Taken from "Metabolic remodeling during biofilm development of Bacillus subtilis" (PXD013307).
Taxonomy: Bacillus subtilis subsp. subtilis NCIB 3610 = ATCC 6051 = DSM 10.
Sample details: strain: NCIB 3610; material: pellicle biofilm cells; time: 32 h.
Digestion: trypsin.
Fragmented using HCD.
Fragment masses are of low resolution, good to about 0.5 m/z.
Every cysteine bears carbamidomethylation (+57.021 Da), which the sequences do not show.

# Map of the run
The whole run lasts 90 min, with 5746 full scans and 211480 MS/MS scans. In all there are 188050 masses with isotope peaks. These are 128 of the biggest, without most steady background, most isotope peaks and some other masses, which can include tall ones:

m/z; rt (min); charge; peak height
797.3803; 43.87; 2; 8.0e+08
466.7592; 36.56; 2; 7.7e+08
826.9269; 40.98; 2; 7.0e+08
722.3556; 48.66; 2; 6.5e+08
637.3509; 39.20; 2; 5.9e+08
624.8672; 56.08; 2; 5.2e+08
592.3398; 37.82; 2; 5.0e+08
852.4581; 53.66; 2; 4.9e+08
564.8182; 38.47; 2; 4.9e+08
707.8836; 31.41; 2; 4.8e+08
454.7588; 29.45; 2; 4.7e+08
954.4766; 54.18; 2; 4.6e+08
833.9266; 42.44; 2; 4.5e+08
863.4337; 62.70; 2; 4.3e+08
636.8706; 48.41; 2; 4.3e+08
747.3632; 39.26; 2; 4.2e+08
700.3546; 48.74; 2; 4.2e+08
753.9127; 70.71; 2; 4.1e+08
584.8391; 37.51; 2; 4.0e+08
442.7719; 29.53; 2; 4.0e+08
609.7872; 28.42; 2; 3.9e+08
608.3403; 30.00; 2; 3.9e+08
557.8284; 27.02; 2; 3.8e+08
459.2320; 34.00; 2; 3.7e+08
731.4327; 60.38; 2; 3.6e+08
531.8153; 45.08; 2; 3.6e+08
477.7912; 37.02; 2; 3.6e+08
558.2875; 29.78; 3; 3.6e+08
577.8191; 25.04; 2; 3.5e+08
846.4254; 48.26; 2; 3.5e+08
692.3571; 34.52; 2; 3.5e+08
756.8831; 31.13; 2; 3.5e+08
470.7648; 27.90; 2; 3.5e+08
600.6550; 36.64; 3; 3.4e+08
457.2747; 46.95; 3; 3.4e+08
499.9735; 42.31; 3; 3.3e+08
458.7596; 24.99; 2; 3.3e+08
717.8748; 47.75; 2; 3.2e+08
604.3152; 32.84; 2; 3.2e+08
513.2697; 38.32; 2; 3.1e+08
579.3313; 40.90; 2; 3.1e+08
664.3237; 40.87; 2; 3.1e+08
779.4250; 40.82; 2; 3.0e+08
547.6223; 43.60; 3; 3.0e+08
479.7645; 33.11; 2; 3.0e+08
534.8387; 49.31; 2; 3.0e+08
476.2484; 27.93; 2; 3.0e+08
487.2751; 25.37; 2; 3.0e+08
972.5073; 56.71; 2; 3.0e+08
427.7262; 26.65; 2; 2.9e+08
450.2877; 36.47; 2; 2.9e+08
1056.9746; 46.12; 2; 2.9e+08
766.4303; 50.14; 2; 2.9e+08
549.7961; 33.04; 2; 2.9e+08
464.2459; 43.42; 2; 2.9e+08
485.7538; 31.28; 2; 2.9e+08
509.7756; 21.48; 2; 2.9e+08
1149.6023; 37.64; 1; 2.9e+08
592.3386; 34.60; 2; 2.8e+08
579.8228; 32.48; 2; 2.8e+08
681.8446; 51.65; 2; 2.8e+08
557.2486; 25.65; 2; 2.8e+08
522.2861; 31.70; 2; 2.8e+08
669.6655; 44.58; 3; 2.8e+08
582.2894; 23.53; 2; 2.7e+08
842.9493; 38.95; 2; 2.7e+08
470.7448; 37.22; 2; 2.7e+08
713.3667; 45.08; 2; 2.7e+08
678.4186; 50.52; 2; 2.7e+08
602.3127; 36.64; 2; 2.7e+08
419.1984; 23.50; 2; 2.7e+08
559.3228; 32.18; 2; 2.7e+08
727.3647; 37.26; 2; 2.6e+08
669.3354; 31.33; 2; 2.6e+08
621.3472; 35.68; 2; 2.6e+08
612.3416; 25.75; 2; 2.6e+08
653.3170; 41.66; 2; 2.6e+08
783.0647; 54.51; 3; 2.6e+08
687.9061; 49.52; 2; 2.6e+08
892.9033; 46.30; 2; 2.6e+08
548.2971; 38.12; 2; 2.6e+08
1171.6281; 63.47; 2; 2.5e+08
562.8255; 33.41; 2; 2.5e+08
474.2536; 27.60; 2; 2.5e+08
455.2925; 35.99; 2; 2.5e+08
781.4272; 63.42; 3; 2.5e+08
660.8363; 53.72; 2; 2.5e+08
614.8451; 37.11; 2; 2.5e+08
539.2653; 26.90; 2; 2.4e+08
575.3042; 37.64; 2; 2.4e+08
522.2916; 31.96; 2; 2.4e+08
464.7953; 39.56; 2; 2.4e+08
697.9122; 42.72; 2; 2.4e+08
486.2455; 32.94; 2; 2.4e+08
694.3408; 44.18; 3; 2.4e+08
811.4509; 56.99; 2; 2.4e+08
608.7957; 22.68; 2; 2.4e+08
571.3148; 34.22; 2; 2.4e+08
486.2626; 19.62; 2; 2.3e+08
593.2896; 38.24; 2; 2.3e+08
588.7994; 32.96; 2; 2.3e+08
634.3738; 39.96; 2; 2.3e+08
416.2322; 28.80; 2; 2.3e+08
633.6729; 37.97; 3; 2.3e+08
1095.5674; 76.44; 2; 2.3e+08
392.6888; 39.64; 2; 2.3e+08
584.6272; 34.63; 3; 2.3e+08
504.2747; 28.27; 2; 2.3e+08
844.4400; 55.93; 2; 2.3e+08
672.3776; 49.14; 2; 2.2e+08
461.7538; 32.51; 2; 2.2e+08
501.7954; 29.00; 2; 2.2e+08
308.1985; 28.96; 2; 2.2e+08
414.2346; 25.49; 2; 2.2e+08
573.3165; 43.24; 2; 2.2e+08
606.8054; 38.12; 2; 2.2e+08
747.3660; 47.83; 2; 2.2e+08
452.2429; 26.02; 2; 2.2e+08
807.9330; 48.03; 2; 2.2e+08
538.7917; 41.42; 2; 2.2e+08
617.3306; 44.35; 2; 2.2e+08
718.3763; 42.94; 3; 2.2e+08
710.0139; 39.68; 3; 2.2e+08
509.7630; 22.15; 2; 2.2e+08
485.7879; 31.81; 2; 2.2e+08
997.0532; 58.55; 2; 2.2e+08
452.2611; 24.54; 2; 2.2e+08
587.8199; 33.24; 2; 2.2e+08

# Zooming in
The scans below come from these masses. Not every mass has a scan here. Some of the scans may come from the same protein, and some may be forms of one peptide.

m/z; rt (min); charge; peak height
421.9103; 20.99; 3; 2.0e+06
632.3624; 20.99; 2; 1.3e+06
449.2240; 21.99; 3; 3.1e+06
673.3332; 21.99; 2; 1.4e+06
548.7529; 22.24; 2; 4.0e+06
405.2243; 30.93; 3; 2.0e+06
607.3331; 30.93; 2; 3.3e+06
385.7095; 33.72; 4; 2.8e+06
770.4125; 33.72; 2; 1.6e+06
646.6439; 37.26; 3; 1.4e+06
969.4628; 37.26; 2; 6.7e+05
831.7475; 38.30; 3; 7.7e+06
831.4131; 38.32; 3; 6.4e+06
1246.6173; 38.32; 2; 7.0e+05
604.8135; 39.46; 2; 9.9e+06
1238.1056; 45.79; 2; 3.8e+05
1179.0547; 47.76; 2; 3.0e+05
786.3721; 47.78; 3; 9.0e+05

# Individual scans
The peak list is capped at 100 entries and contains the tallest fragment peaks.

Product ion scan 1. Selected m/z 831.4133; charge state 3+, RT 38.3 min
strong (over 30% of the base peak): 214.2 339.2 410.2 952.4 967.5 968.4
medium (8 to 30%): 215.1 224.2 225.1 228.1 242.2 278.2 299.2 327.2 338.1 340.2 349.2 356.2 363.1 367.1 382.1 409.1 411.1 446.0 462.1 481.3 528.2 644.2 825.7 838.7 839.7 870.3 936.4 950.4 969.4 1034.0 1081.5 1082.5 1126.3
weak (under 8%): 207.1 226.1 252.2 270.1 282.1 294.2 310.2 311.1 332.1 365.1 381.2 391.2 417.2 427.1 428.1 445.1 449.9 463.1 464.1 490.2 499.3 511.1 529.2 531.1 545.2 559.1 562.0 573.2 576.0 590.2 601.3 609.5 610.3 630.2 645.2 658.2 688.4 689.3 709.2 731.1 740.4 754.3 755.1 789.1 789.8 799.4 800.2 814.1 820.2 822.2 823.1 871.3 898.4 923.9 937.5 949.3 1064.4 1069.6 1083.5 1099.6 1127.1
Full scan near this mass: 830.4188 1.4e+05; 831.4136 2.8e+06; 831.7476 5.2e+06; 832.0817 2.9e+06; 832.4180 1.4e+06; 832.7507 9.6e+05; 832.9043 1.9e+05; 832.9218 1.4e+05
Shortlist:
  QLNAYGGIVVTASHNPPEYNGYK (99%)
Ions assigned: 310.2 -> y2, 367.1 -> y3, 481.3 -> y4, 870.3 -> y7, 967.5 -> y8, 1081.5 -> y9, 838.7 -> y15++, 952.4 -> y18++, 1034.0 -> y19++, 1126.3 -> y21++, 242.2 -> b2, 356.2 -> b3, 590.2 -> b5, 349.2 -> y3-H2O, 950.4 -> y8-NH3, 224.2 -> b2-H2O, 225.1 -> b2-NH3, 338.1 -> b3-H2O, 339.2 -> b3-NH3, 410.2 -> b4-NH3, 214.2 -> a2, 409.1 -> b4-H2O or b8++, 825.7 -> p-H2O+++, 411.1 -> b4-NH3 13C, 871.3 -> y7 13C, 968.4 -> y8 13C, 1082.5 -> y9 13C

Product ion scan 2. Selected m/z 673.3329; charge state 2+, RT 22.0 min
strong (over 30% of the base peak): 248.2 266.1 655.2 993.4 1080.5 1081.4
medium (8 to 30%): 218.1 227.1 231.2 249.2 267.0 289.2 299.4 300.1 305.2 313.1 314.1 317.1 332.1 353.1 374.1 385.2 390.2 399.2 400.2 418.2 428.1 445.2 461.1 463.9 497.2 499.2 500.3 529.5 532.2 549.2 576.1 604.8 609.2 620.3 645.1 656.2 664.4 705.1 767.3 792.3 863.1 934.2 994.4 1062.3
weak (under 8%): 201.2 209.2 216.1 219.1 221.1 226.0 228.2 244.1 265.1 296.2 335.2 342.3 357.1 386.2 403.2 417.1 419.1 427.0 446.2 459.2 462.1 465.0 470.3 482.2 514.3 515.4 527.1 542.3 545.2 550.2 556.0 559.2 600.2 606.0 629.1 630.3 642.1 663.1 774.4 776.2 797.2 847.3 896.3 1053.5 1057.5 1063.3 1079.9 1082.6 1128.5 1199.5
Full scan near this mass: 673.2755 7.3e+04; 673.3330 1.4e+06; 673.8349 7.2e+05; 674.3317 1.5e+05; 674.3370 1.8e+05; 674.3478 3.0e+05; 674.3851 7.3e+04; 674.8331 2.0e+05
Shortlist:
  HKSPEFAMEAAK (99%)
Ions assigned: 218.1 -> y2, 289.2 -> y3, 418.2 -> y4, 549.2 -> y5, 620.3 -> y6, 767.3 -> y7, 896.3 -> y8, 993.4 -> y9, 497.2 -> y9++, 1080.5 -> y10, 604.8 -> y11++, 266.1 -> b2, 353.1 -> b3, 1057.5 -> b9, 1128.5 -> b10, 1199.5 -> b11, 532.2 -> y5-NH3, 248.2 -> b2-H2O, 335.2 -> b3-H2O, 664.4 -> p-H2O++, 419.1 -> y4 13C, 550.2 -> y5 13C, 994.4 -> y9 13C, 1081.4 -> y10 13C

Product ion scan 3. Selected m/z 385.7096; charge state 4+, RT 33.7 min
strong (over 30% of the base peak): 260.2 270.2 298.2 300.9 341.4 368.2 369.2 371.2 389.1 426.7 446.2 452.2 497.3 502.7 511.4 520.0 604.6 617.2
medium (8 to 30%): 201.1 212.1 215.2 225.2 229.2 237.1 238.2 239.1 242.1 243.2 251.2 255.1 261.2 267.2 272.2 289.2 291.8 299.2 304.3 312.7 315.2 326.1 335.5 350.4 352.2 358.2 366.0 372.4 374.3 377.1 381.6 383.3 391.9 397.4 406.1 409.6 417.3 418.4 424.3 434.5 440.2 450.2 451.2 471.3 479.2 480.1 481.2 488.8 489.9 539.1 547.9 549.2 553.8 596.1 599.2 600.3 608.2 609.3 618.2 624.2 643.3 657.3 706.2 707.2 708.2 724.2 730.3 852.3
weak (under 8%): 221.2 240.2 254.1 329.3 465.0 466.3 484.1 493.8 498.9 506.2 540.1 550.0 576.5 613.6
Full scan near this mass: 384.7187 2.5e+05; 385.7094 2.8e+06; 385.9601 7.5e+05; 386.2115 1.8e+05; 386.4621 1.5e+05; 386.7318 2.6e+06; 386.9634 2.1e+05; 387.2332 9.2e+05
Shortlist:
  WKQTEHLDLELK (99%)
Ions assigned: 260.2 -> y2, 389.1 -> y3, 617.2 -> y5, 730.3 -> y6, 434.5 -> y7++, 498.9 -> y8++, 549.2 -> y9++, 613.6 -> y10++, 452.2 -> y11+++, 315.2 -> b2, 520.0 -> b8++, 576.5 -> b9++, 618.2 -> y5 13C

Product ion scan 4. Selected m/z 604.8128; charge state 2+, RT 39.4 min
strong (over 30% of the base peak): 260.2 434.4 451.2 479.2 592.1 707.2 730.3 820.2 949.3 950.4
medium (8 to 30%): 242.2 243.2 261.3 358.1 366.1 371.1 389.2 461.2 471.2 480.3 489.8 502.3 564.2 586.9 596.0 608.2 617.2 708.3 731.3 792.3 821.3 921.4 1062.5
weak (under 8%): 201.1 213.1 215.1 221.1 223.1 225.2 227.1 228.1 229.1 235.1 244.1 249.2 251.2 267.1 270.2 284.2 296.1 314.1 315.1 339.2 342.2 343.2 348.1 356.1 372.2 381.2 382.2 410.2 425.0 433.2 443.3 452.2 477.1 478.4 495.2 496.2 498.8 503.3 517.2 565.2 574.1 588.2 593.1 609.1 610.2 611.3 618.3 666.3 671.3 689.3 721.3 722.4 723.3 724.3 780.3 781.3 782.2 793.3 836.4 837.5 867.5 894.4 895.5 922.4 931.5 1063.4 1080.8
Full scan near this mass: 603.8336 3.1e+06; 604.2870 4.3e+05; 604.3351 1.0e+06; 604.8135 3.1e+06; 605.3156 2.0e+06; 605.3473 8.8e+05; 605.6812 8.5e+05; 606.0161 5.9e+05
Compared with scan 3, the neutral mass is about 331.20 Da lighter. Shared peaks include that scan's y2, y3, y5, y6 and y7++.
Shortlist:
  (-17.03)-QTEHLDLELK (99%)
Ions assigned: 260.2 -> y2, 389.2 -> y3, 502.3 -> y4, 617.2 -> y5, 730.3 -> y6, 366.1 -> y6++, 867.5 -> y7, 434.4 -> y7++, 213.1 -> b2, 479.2 -> b4, 592.1 -> b5, 707.2 -> b6, 820.2 -> b7, 949.3 -> b8, 1062.5 -> b9, 242.2 -> y2-H2O, 371.1 -> y3-H2O, 489.8 -> y8-H2O++, 461.2 -> b4-H2O, 689.3 -> b6-H2O, 314.1 -> a3, 451.2 -> a4, 564.2 -> a5, 792.3 -> a7, 596.0 -> p-H2O++, 480.3 -> b4 13C, 503.3 -> y4 13C, 593.1 -> b5 13C, 618.3 -> y5 13C, 708.3 -> b6 13C, 731.3 -> y6 13C, 821.3 -> b7 13C, 950.4 -> b8 13C, 1063.4 -> b9 13C

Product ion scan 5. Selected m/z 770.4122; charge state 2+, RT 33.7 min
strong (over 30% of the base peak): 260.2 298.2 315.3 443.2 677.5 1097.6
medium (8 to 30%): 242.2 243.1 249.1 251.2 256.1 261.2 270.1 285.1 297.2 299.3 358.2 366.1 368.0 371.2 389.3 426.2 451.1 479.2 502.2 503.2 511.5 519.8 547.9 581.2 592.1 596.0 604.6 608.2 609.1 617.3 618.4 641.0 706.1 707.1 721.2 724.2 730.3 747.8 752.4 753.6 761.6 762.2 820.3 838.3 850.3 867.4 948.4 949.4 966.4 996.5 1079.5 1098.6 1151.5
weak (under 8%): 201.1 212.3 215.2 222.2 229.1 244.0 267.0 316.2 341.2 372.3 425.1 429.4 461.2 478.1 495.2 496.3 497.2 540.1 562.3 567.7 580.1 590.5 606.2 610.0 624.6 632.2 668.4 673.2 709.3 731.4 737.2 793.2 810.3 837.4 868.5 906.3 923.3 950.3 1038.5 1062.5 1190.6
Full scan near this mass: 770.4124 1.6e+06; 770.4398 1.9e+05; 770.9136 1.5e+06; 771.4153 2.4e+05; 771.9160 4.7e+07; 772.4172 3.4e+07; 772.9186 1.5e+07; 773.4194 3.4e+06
Same neutral mass as scan 3, in a different charge state and at about the same time. The peaks in common include scan 3's b2, y2, y3, y5 and y6.
Shortlist:
  WKQTEHLDLELK (99%)
Ions assigned: 260.2 -> y2, 389.3 -> y3, 502.2 -> y4, 617.3 -> y5, 730.3 -> y6, 867.4 -> y7, 996.5 -> y8, 1097.6 -> y9, 677.5 -> y11++, 315.3 -> b2, 443.2 -> b3, 673.2 -> b5, 810.3 -> b6, 1038.5 -> b8, 1151.5 -> b9, 641.0 -> b10++, 242.2 -> y2-H2O, 243.1 -> y2-NH3, 371.2 -> y3-H2O, 297.2 -> b2-H2O, 298.2 -> b2-NH3, 425.1 -> b3-H2O, 426.2 -> b3-NH3, 906.3 -> b7-NH3, 761.6 -> p-H2O++, 372.3 -> y3-H2O 13C, 503.2 -> y4 13C, 618.4 -> y5 13C, 731.4 -> y6 13C, 868.5 -> y7 13C, 1098.6 -> y9 13C

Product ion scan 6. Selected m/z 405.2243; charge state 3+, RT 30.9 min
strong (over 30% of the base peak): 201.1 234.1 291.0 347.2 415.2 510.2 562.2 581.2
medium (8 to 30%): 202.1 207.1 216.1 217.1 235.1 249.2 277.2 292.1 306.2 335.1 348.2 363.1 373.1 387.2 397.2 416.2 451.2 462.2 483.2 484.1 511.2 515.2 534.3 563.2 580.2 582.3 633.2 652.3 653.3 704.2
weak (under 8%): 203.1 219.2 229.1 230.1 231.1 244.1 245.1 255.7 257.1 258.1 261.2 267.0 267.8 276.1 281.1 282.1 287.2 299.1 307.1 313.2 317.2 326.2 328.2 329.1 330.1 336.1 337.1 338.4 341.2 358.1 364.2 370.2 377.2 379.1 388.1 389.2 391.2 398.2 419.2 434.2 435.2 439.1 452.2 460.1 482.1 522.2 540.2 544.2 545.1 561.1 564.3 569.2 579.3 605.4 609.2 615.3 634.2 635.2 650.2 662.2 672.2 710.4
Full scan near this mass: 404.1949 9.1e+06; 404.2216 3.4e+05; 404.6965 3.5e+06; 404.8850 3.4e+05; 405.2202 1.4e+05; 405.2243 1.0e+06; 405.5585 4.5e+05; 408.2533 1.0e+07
Shortlist:
  KASAGFAAYISK (99%)
Ions assigned: 234.1 -> y2, 347.2 -> y3, 510.2 -> y4, 581.2 -> y5, 291.0 -> y5++, 652.3 -> y6, 287.2 -> b3, 358.1 -> b4, 415.2 -> b5, 562.2 -> b6, 633.2 -> b7, 704.2 -> b8, 216.1 -> y2-H2O, 397.2 -> b5-H2O, 387.2 -> a5, 534.3 -> b11++ or y11-H2O++, 416.2 -> b5 13C, 511.2 -> y4 13C, 582.3 -> y5 13C, 653.3 -> y6 13C

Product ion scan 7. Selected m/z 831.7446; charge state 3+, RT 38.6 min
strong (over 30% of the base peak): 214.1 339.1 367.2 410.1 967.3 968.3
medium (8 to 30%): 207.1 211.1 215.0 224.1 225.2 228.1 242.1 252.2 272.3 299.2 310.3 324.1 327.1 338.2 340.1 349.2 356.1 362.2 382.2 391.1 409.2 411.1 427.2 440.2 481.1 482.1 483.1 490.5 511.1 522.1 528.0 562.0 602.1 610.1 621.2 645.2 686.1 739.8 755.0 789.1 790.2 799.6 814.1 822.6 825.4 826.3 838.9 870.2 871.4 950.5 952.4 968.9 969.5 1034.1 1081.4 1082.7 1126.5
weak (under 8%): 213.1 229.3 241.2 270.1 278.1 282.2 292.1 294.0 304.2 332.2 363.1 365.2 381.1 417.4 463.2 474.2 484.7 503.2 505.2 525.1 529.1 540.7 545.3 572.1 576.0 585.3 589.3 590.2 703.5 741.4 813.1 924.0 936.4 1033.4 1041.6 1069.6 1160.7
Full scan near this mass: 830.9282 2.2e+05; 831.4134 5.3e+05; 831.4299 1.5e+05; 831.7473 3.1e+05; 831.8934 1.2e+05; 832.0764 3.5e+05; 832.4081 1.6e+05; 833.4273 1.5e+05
Relative to scan 1, the neutral mass is about 0.99 Da heavier. The peaks in common include that scan's b2, b3, y2, y3, y15++, y18++, y19++ and y21++.
Shortlist:
  QLNAYGGIVVTASHNPPEYN(+0.98)GYK (95%)
Ions assigned: 310.3 -> y2, 367.2 -> y3, 482.1 -> y4, 645.2 -> y5, 871.4 -> y7, 968.3 -> y8, 484.7 -> y8++, 739.8 -> y13++, 838.9 -> y15++, 924.0 -> y17++, 952.4 -> y18++, 1034.1 -> y19++, 1069.6 -> y20++, 1126.5 -> y21++, 242.1 -> b2, 356.1 -> b3, 427.2 -> b4, 292.1 -> y2-H2O, 349.2 -> y3-H2O, 224.1 -> b2-H2O, 338.2 -> b3-H2O, 339.1 -> b3-NH3, 410.1 -> b4-NH3, 214.1 -> a2, 409.2 -> b4-H2O or b8++, 411.1 -> b4-NH3 13C, 483.1 -> y4 13C

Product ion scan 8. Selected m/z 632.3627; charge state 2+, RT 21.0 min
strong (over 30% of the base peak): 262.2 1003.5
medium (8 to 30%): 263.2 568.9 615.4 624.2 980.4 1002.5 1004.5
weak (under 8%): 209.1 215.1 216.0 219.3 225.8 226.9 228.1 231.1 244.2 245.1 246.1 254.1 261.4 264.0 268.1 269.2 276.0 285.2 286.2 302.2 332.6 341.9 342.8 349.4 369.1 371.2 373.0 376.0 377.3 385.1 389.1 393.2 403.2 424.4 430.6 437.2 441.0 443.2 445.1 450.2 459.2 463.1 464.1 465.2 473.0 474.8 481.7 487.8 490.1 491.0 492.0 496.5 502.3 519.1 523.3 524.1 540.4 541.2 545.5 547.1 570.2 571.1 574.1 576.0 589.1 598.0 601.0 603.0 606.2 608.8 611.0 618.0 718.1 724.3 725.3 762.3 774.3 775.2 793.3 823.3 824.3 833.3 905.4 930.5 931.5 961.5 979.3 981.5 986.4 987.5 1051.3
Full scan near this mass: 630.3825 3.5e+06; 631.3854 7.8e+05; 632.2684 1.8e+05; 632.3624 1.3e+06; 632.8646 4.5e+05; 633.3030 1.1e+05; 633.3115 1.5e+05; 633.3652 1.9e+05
Shortlist:
  KRGVVIAYDSR (99%)
Ions assigned: 262.2 -> y2, 823.3 -> y7, 285.2 -> b2, 1002.5 -> b9, 961.5 -> y9-H2O, 268.1 -> b2-NH3, 624.2 -> p-NH3++

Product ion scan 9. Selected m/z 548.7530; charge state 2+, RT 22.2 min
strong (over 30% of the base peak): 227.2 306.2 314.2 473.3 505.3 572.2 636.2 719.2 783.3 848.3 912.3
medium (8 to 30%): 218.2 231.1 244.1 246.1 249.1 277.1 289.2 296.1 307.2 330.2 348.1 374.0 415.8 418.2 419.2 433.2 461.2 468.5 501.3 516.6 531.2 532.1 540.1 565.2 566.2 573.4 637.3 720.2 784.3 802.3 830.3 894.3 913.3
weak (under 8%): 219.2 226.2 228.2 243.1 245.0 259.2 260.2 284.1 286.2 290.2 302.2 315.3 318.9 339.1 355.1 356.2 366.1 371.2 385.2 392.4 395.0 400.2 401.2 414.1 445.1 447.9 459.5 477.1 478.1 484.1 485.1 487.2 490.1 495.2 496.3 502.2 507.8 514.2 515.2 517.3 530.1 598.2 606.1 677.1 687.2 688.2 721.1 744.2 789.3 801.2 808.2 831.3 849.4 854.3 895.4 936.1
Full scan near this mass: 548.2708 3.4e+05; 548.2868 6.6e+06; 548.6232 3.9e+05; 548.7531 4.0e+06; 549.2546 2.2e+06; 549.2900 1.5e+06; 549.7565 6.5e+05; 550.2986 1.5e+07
Relative to scan 2, the neutral mass is about 249.16 Da lighter. Shared peaks include scan 2's y2, y3 and y4. Shifted by that mass: scan 2's b9 to 808.2 (b7 here).
Shortlist:
  SPEFAM(+15.99)EAAK (99%)
Ions assigned: 218.2 -> y2, 289.2 -> y3, 418.2 -> y4, 565.2 -> y5, 636.2 -> y6, 783.3 -> y7, 912.3 -> y8, 505.3 -> y9++, 314.2 -> b3, 461.2 -> b4, 532.1 -> b5, 808.2 -> b7, 400.2 -> y4-H2O, 296.1 -> b3-H2O, 514.2 -> b5-H2O, 286.2 -> a3, 433.2 -> a4, 637.3 -> y6 13C, 784.3 -> y7 13C, 913.3 -> y8 13C

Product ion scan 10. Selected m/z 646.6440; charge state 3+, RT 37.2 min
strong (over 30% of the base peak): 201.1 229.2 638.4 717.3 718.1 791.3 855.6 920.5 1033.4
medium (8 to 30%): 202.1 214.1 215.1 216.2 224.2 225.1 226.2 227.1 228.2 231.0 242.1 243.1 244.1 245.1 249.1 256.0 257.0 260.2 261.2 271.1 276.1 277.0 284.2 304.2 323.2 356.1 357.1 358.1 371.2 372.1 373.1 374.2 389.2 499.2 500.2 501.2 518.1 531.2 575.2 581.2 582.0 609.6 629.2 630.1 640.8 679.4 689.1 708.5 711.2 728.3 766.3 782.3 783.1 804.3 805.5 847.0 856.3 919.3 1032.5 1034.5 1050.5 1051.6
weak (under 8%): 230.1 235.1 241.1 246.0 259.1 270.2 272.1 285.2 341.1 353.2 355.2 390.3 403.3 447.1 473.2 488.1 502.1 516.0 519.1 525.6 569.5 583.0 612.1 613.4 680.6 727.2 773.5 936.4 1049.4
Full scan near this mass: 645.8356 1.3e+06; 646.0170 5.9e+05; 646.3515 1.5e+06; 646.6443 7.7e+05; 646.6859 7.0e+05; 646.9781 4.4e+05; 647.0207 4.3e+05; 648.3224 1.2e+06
Shortlist:
  DLEFGTGGMRGEIGAGTNR (99%)
Ions assigned: 447.1 -> y4, 518.1 -> y5, 575.2 -> y6, 516.0 -> y10++, 581.2 -> y11++, 638.4 -> y13++, 689.1 -> y14++, 717.3 -> y15++, 791.3 -> y16++, 855.6 -> y17++, 229.2 -> b2, 358.1 -> b3, 271.1 -> y2-H2O, 372.1 -> y3-H2O, 373.1 -> y3-NH3, 500.2 -> y5-H2O, 501.2 -> y5-NH3, 201.1 -> a2, 640.8 -> p-H2O+++

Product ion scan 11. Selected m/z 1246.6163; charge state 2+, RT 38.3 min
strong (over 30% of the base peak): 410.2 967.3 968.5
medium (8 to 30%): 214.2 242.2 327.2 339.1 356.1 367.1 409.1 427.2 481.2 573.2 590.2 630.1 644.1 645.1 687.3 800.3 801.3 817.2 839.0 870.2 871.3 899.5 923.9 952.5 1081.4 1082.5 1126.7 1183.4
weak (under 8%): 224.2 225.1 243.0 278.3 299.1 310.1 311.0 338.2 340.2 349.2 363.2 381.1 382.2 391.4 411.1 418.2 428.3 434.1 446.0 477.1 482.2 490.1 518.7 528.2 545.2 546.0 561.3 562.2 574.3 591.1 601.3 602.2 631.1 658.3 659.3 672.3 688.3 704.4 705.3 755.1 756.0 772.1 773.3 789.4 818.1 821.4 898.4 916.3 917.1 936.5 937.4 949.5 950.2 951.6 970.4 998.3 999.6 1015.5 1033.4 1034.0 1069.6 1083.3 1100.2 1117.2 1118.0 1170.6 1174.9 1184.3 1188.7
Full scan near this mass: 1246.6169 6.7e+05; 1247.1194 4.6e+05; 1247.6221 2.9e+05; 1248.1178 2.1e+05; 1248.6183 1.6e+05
The same neutral mass as scan 1, at another charge and at about the same time. The peaks in common include that scan's b3, b5, y2, y3, y4, y7, y8 and y9.
Shortlist:
  QLNAYGGIVVTASHNPPEYNGYK (99%)
Ions assigned: 310.1 -> y2, 367.1 -> y3, 481.2 -> y4, 644.1 -> y5, 870.2 -> y7, 967.3 -> y8, 1081.4 -> y9, 242.2 -> b2, 356.1 -> b3, 427.2 -> b4, 590.2 -> b5, 817.2 -> b8, 1015.5 -> b10, 349.2 -> y3-H2O, 225.1 -> b2-NH3, 338.2 -> b3-H2O, 339.1 -> b3-NH3, 409.1 -> b4-H2O, 410.2 -> b4-NH3, 573.2 -> b5-NH3, 630.1 -> b6-NH3, 687.3 -> b7-NH3, 800.3 -> b8-NH3, 898.4 -> b9-H2O, 899.5 -> b9-NH3, 1170.6 -> b12-NH3, 214.2 -> a2, 411.1 -> b4-NH3 13C, 428.3 -> b4 13C, 482.2 -> y4 13C, 574.3 -> b5-NH3 13C, 591.1 -> b5 13C, 688.3 -> b7-NH3 13C, 818.1 -> b8 13C

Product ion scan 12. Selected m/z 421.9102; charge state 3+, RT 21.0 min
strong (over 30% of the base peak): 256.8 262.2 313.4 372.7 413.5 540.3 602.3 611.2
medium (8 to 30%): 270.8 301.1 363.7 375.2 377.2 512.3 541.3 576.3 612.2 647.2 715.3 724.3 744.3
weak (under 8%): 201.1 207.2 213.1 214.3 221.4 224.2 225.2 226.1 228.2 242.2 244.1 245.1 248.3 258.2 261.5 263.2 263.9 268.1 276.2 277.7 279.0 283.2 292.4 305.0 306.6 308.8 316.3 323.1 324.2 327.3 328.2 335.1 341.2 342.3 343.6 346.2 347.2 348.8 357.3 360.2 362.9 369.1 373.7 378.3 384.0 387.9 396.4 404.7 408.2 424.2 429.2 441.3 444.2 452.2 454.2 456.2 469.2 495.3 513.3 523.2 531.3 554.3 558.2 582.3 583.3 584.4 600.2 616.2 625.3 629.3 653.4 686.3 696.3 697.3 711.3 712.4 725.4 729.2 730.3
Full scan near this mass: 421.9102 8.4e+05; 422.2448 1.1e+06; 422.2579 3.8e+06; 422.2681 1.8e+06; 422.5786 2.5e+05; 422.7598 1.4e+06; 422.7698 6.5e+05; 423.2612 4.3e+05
Shortlist:
  KRGVVIAYDSR (98%)
Ions assigned: 262.2 -> y2, 377.2 -> y3, 540.3 -> y4, 611.2 -> y5, 724.3 -> y6, 441.3 -> b4, 653.4 -> b6, 270.8 -> b5++ or y4++, 378.3 -> y3 13C, 541.3 -> y4 13C, 612.2 -> y5 13C

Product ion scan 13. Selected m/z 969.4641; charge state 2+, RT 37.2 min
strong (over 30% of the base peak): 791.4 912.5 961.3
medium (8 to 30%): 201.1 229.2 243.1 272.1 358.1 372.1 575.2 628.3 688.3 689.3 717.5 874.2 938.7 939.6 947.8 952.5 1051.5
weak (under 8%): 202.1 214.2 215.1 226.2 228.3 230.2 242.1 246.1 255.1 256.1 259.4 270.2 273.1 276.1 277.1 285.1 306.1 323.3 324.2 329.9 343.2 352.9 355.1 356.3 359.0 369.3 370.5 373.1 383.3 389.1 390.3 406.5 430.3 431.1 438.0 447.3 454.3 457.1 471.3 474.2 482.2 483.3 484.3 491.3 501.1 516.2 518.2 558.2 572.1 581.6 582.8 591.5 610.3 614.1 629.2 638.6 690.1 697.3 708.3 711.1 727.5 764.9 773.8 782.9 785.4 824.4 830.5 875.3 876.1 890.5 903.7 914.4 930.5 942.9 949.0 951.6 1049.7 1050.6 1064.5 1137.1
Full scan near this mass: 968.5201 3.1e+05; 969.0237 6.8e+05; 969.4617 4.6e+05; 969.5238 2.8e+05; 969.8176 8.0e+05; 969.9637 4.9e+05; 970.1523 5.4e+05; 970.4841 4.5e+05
The same neutral mass as scan 10, in a different charge state and at about the same time. The peaks in common include scan 10's b2, b3, y4, y5, y6, y15++ and y16++.
Shortlist:
  DLEFGTGGMRGEIGAGTNR (99%)
Ions assigned: 390.3 -> y3, 447.3 -> y4, 518.2 -> y5, 575.2 -> y6, 688.3 -> y7, 874.2 -> y9, 717.5 -> y15++, 791.4 -> y16++, 229.2 -> b2, 358.1 -> b3, 1064.5 -> b10, 272.1 -> y2-NH3, 372.1 -> y3-H2O, 201.1 -> a2, 961.3 -> p-NH3++, 875.3 -> y9 13C

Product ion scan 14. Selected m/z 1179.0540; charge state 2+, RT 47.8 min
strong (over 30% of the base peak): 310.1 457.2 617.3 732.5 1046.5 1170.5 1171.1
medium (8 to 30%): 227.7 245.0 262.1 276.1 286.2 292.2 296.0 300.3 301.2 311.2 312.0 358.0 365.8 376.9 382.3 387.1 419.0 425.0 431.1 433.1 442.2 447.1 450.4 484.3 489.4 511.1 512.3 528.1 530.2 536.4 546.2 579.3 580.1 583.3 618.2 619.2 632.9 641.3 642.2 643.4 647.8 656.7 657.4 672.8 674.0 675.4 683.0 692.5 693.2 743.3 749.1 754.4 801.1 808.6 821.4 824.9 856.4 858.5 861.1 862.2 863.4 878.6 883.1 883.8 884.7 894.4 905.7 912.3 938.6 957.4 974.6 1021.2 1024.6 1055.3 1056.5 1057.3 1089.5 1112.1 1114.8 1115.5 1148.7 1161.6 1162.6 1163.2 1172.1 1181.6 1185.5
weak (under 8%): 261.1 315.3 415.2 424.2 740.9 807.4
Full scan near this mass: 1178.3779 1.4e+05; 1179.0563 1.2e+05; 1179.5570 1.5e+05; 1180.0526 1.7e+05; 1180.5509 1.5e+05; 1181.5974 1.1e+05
Shortlist:
  ERLIELEGDEQALEDCFYK (99%)
Ions assigned: 310.1 -> y2, 457.2 -> y3, 617.3 -> y4, 732.5 -> y5, 861.1 -> y6, 974.6 -> y7, 286.2 -> b2, 512.3 -> b4, 641.3 -> b5, 754.4 -> b6, 1055.3 -> b9, 382.3 -> b3-NH3, 484.3 -> a4, 1170.5 -> p-H2O++, 618.2 -> y4 13C

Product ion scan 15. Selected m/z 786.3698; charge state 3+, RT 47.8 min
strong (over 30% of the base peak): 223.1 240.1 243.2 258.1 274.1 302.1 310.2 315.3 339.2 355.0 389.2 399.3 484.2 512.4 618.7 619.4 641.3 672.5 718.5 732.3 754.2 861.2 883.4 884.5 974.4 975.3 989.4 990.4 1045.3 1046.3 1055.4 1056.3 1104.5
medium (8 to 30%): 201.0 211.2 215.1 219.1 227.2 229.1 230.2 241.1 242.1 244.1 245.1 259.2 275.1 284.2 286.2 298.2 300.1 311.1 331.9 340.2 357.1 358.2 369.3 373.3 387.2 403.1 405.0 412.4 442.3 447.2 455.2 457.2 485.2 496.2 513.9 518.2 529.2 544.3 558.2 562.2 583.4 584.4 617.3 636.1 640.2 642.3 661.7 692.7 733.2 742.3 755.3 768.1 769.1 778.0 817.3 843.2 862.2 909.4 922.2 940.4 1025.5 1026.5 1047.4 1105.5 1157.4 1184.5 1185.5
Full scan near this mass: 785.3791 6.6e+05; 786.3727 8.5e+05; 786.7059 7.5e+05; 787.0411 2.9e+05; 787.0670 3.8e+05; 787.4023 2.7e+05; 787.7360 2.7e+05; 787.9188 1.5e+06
Same neutral mass as scan 14, at another charge and at about the same time. Shared peaks include scan 14's b5, b9, y2, y3, y4, y5, y6 and y7.
Shortlist:
  ERLIELEGDEQALEDCFYK (99%)
Ions assigned: 310.2 -> y2, 457.2 -> y3, 229.1 -> y3++, 617.3 -> y4, 732.3 -> y5, 861.2 -> y6, 974.4 -> y7, 1045.3 -> y8, 399.3 -> b3, 641.3 -> b5, 883.4 -> b7, 442.3 -> b7++, 940.4 -> b8, 1055.4 -> b9, 1184.5 -> b10, 258.1 -> a2, 642.3 -> b5 13C, 733.2 -> y5 13C, 862.2 -> y6 13C, 1056.3 -> b9 13C

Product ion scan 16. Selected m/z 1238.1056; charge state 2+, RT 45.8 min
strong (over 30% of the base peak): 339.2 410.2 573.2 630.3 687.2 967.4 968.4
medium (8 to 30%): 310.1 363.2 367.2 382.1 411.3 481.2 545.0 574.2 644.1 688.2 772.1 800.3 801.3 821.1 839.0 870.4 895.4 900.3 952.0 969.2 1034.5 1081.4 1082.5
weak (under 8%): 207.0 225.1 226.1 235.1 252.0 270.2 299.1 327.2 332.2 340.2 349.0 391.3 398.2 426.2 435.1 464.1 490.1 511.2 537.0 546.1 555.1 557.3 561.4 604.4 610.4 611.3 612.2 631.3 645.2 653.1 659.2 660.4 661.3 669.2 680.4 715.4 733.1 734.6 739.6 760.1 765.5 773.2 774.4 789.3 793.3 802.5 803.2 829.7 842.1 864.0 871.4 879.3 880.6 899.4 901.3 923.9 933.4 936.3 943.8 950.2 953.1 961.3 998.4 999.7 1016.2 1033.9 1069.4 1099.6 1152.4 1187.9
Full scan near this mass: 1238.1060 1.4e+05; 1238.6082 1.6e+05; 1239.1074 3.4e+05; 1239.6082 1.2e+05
Against scan 11, this peptide measures about 17.02 Da lighter. Recurring here: scan 11's y2, y3, y4, y5, y7, y8 and y9. Moved by the same mass: scan 11's b2 to 225.1, b3 to 339.2, b4 to 410.2, b5 to 573.2, b8 to 800.3.
Shortlist:
  (-17.03)-QLNAYGGIVVTASHNPPEYNGYK (99%)
Ions assigned: 310.1 -> y2, 367.2 -> y3, 481.2 -> y4, 644.1 -> y5, 870.4 -> y7, 967.4 -> y8, 1081.4 -> y9, 895.4 -> y16++, 952.0 -> y18++, 225.1 -> b2, 339.2 -> b3, 410.2 -> b4, 573.2 -> b5, 630.3 -> b6, 687.2 -> b7, 800.3 -> b8, 899.4 -> b9, 998.4 -> b10, 1099.6 -> b11, 207.0 -> b2-H2O, 669.2 -> b7-H2O, 382.1 -> a4, 659.2 -> a7, 411.3 -> b4 13C, 574.2 -> b5 13C, 631.3 -> b6 13C, 645.2 -> y5 13C, 688.2 -> b7 13C, 1082.5 -> y9 13C

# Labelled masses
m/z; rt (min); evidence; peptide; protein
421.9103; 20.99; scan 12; KRGVVIAYDSR; pgcA
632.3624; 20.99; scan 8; KRGVVIAYDSR; pgcA
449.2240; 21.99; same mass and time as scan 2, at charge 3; HKSPEFAMEAAK; pgcA
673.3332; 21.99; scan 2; HKSPEFAMEAAK; pgcA
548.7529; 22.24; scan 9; SPEFAM(+15.99)EAAK; pgcA
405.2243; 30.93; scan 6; KASAGFAAYISK; pgcA
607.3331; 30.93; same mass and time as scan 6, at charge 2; KASAGFAAYISK; pgcA
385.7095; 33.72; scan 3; WKQTEHLDLELK; pgcA
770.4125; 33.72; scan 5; WKQTEHLDLELK; pgcA
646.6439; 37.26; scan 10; DLEFGTGGMRGEIGAGTNR; pgcA
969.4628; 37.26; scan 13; DLEFGTGGMRGEIGAGTNR; pgcA
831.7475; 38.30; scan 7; QLNAYGGIVVTASHNPPEYN(+0.98)GYK; pgcA
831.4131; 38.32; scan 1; QLNAYGGIVVTASHNPPEYNGYK; pgcA
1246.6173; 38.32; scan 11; QLNAYGGIVVTASHNPPEYNGYK; pgcA
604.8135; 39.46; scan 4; (-17.03)-QTEHLDLELK; pgcA
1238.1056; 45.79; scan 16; (-17.03)-QLNAYGGIVVTASHNPPEYNGYK; pgcA
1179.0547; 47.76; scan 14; ERLIELEGDEQALEDCFYK; pgcA
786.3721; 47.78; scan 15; ERLIELEGDEQALEDCFYK; pgcA

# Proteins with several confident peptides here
- Scans 1, 2, 3, 4, 5, 6, 7, 8, 9, 10, 11, 12, 13, 14, 15 and 16: 9 peptides of Phosphoglucomutase (pgcA, P18159). These scans cover residues 10-59, 67-78, 85-107 and 134-156 of its 581 residues.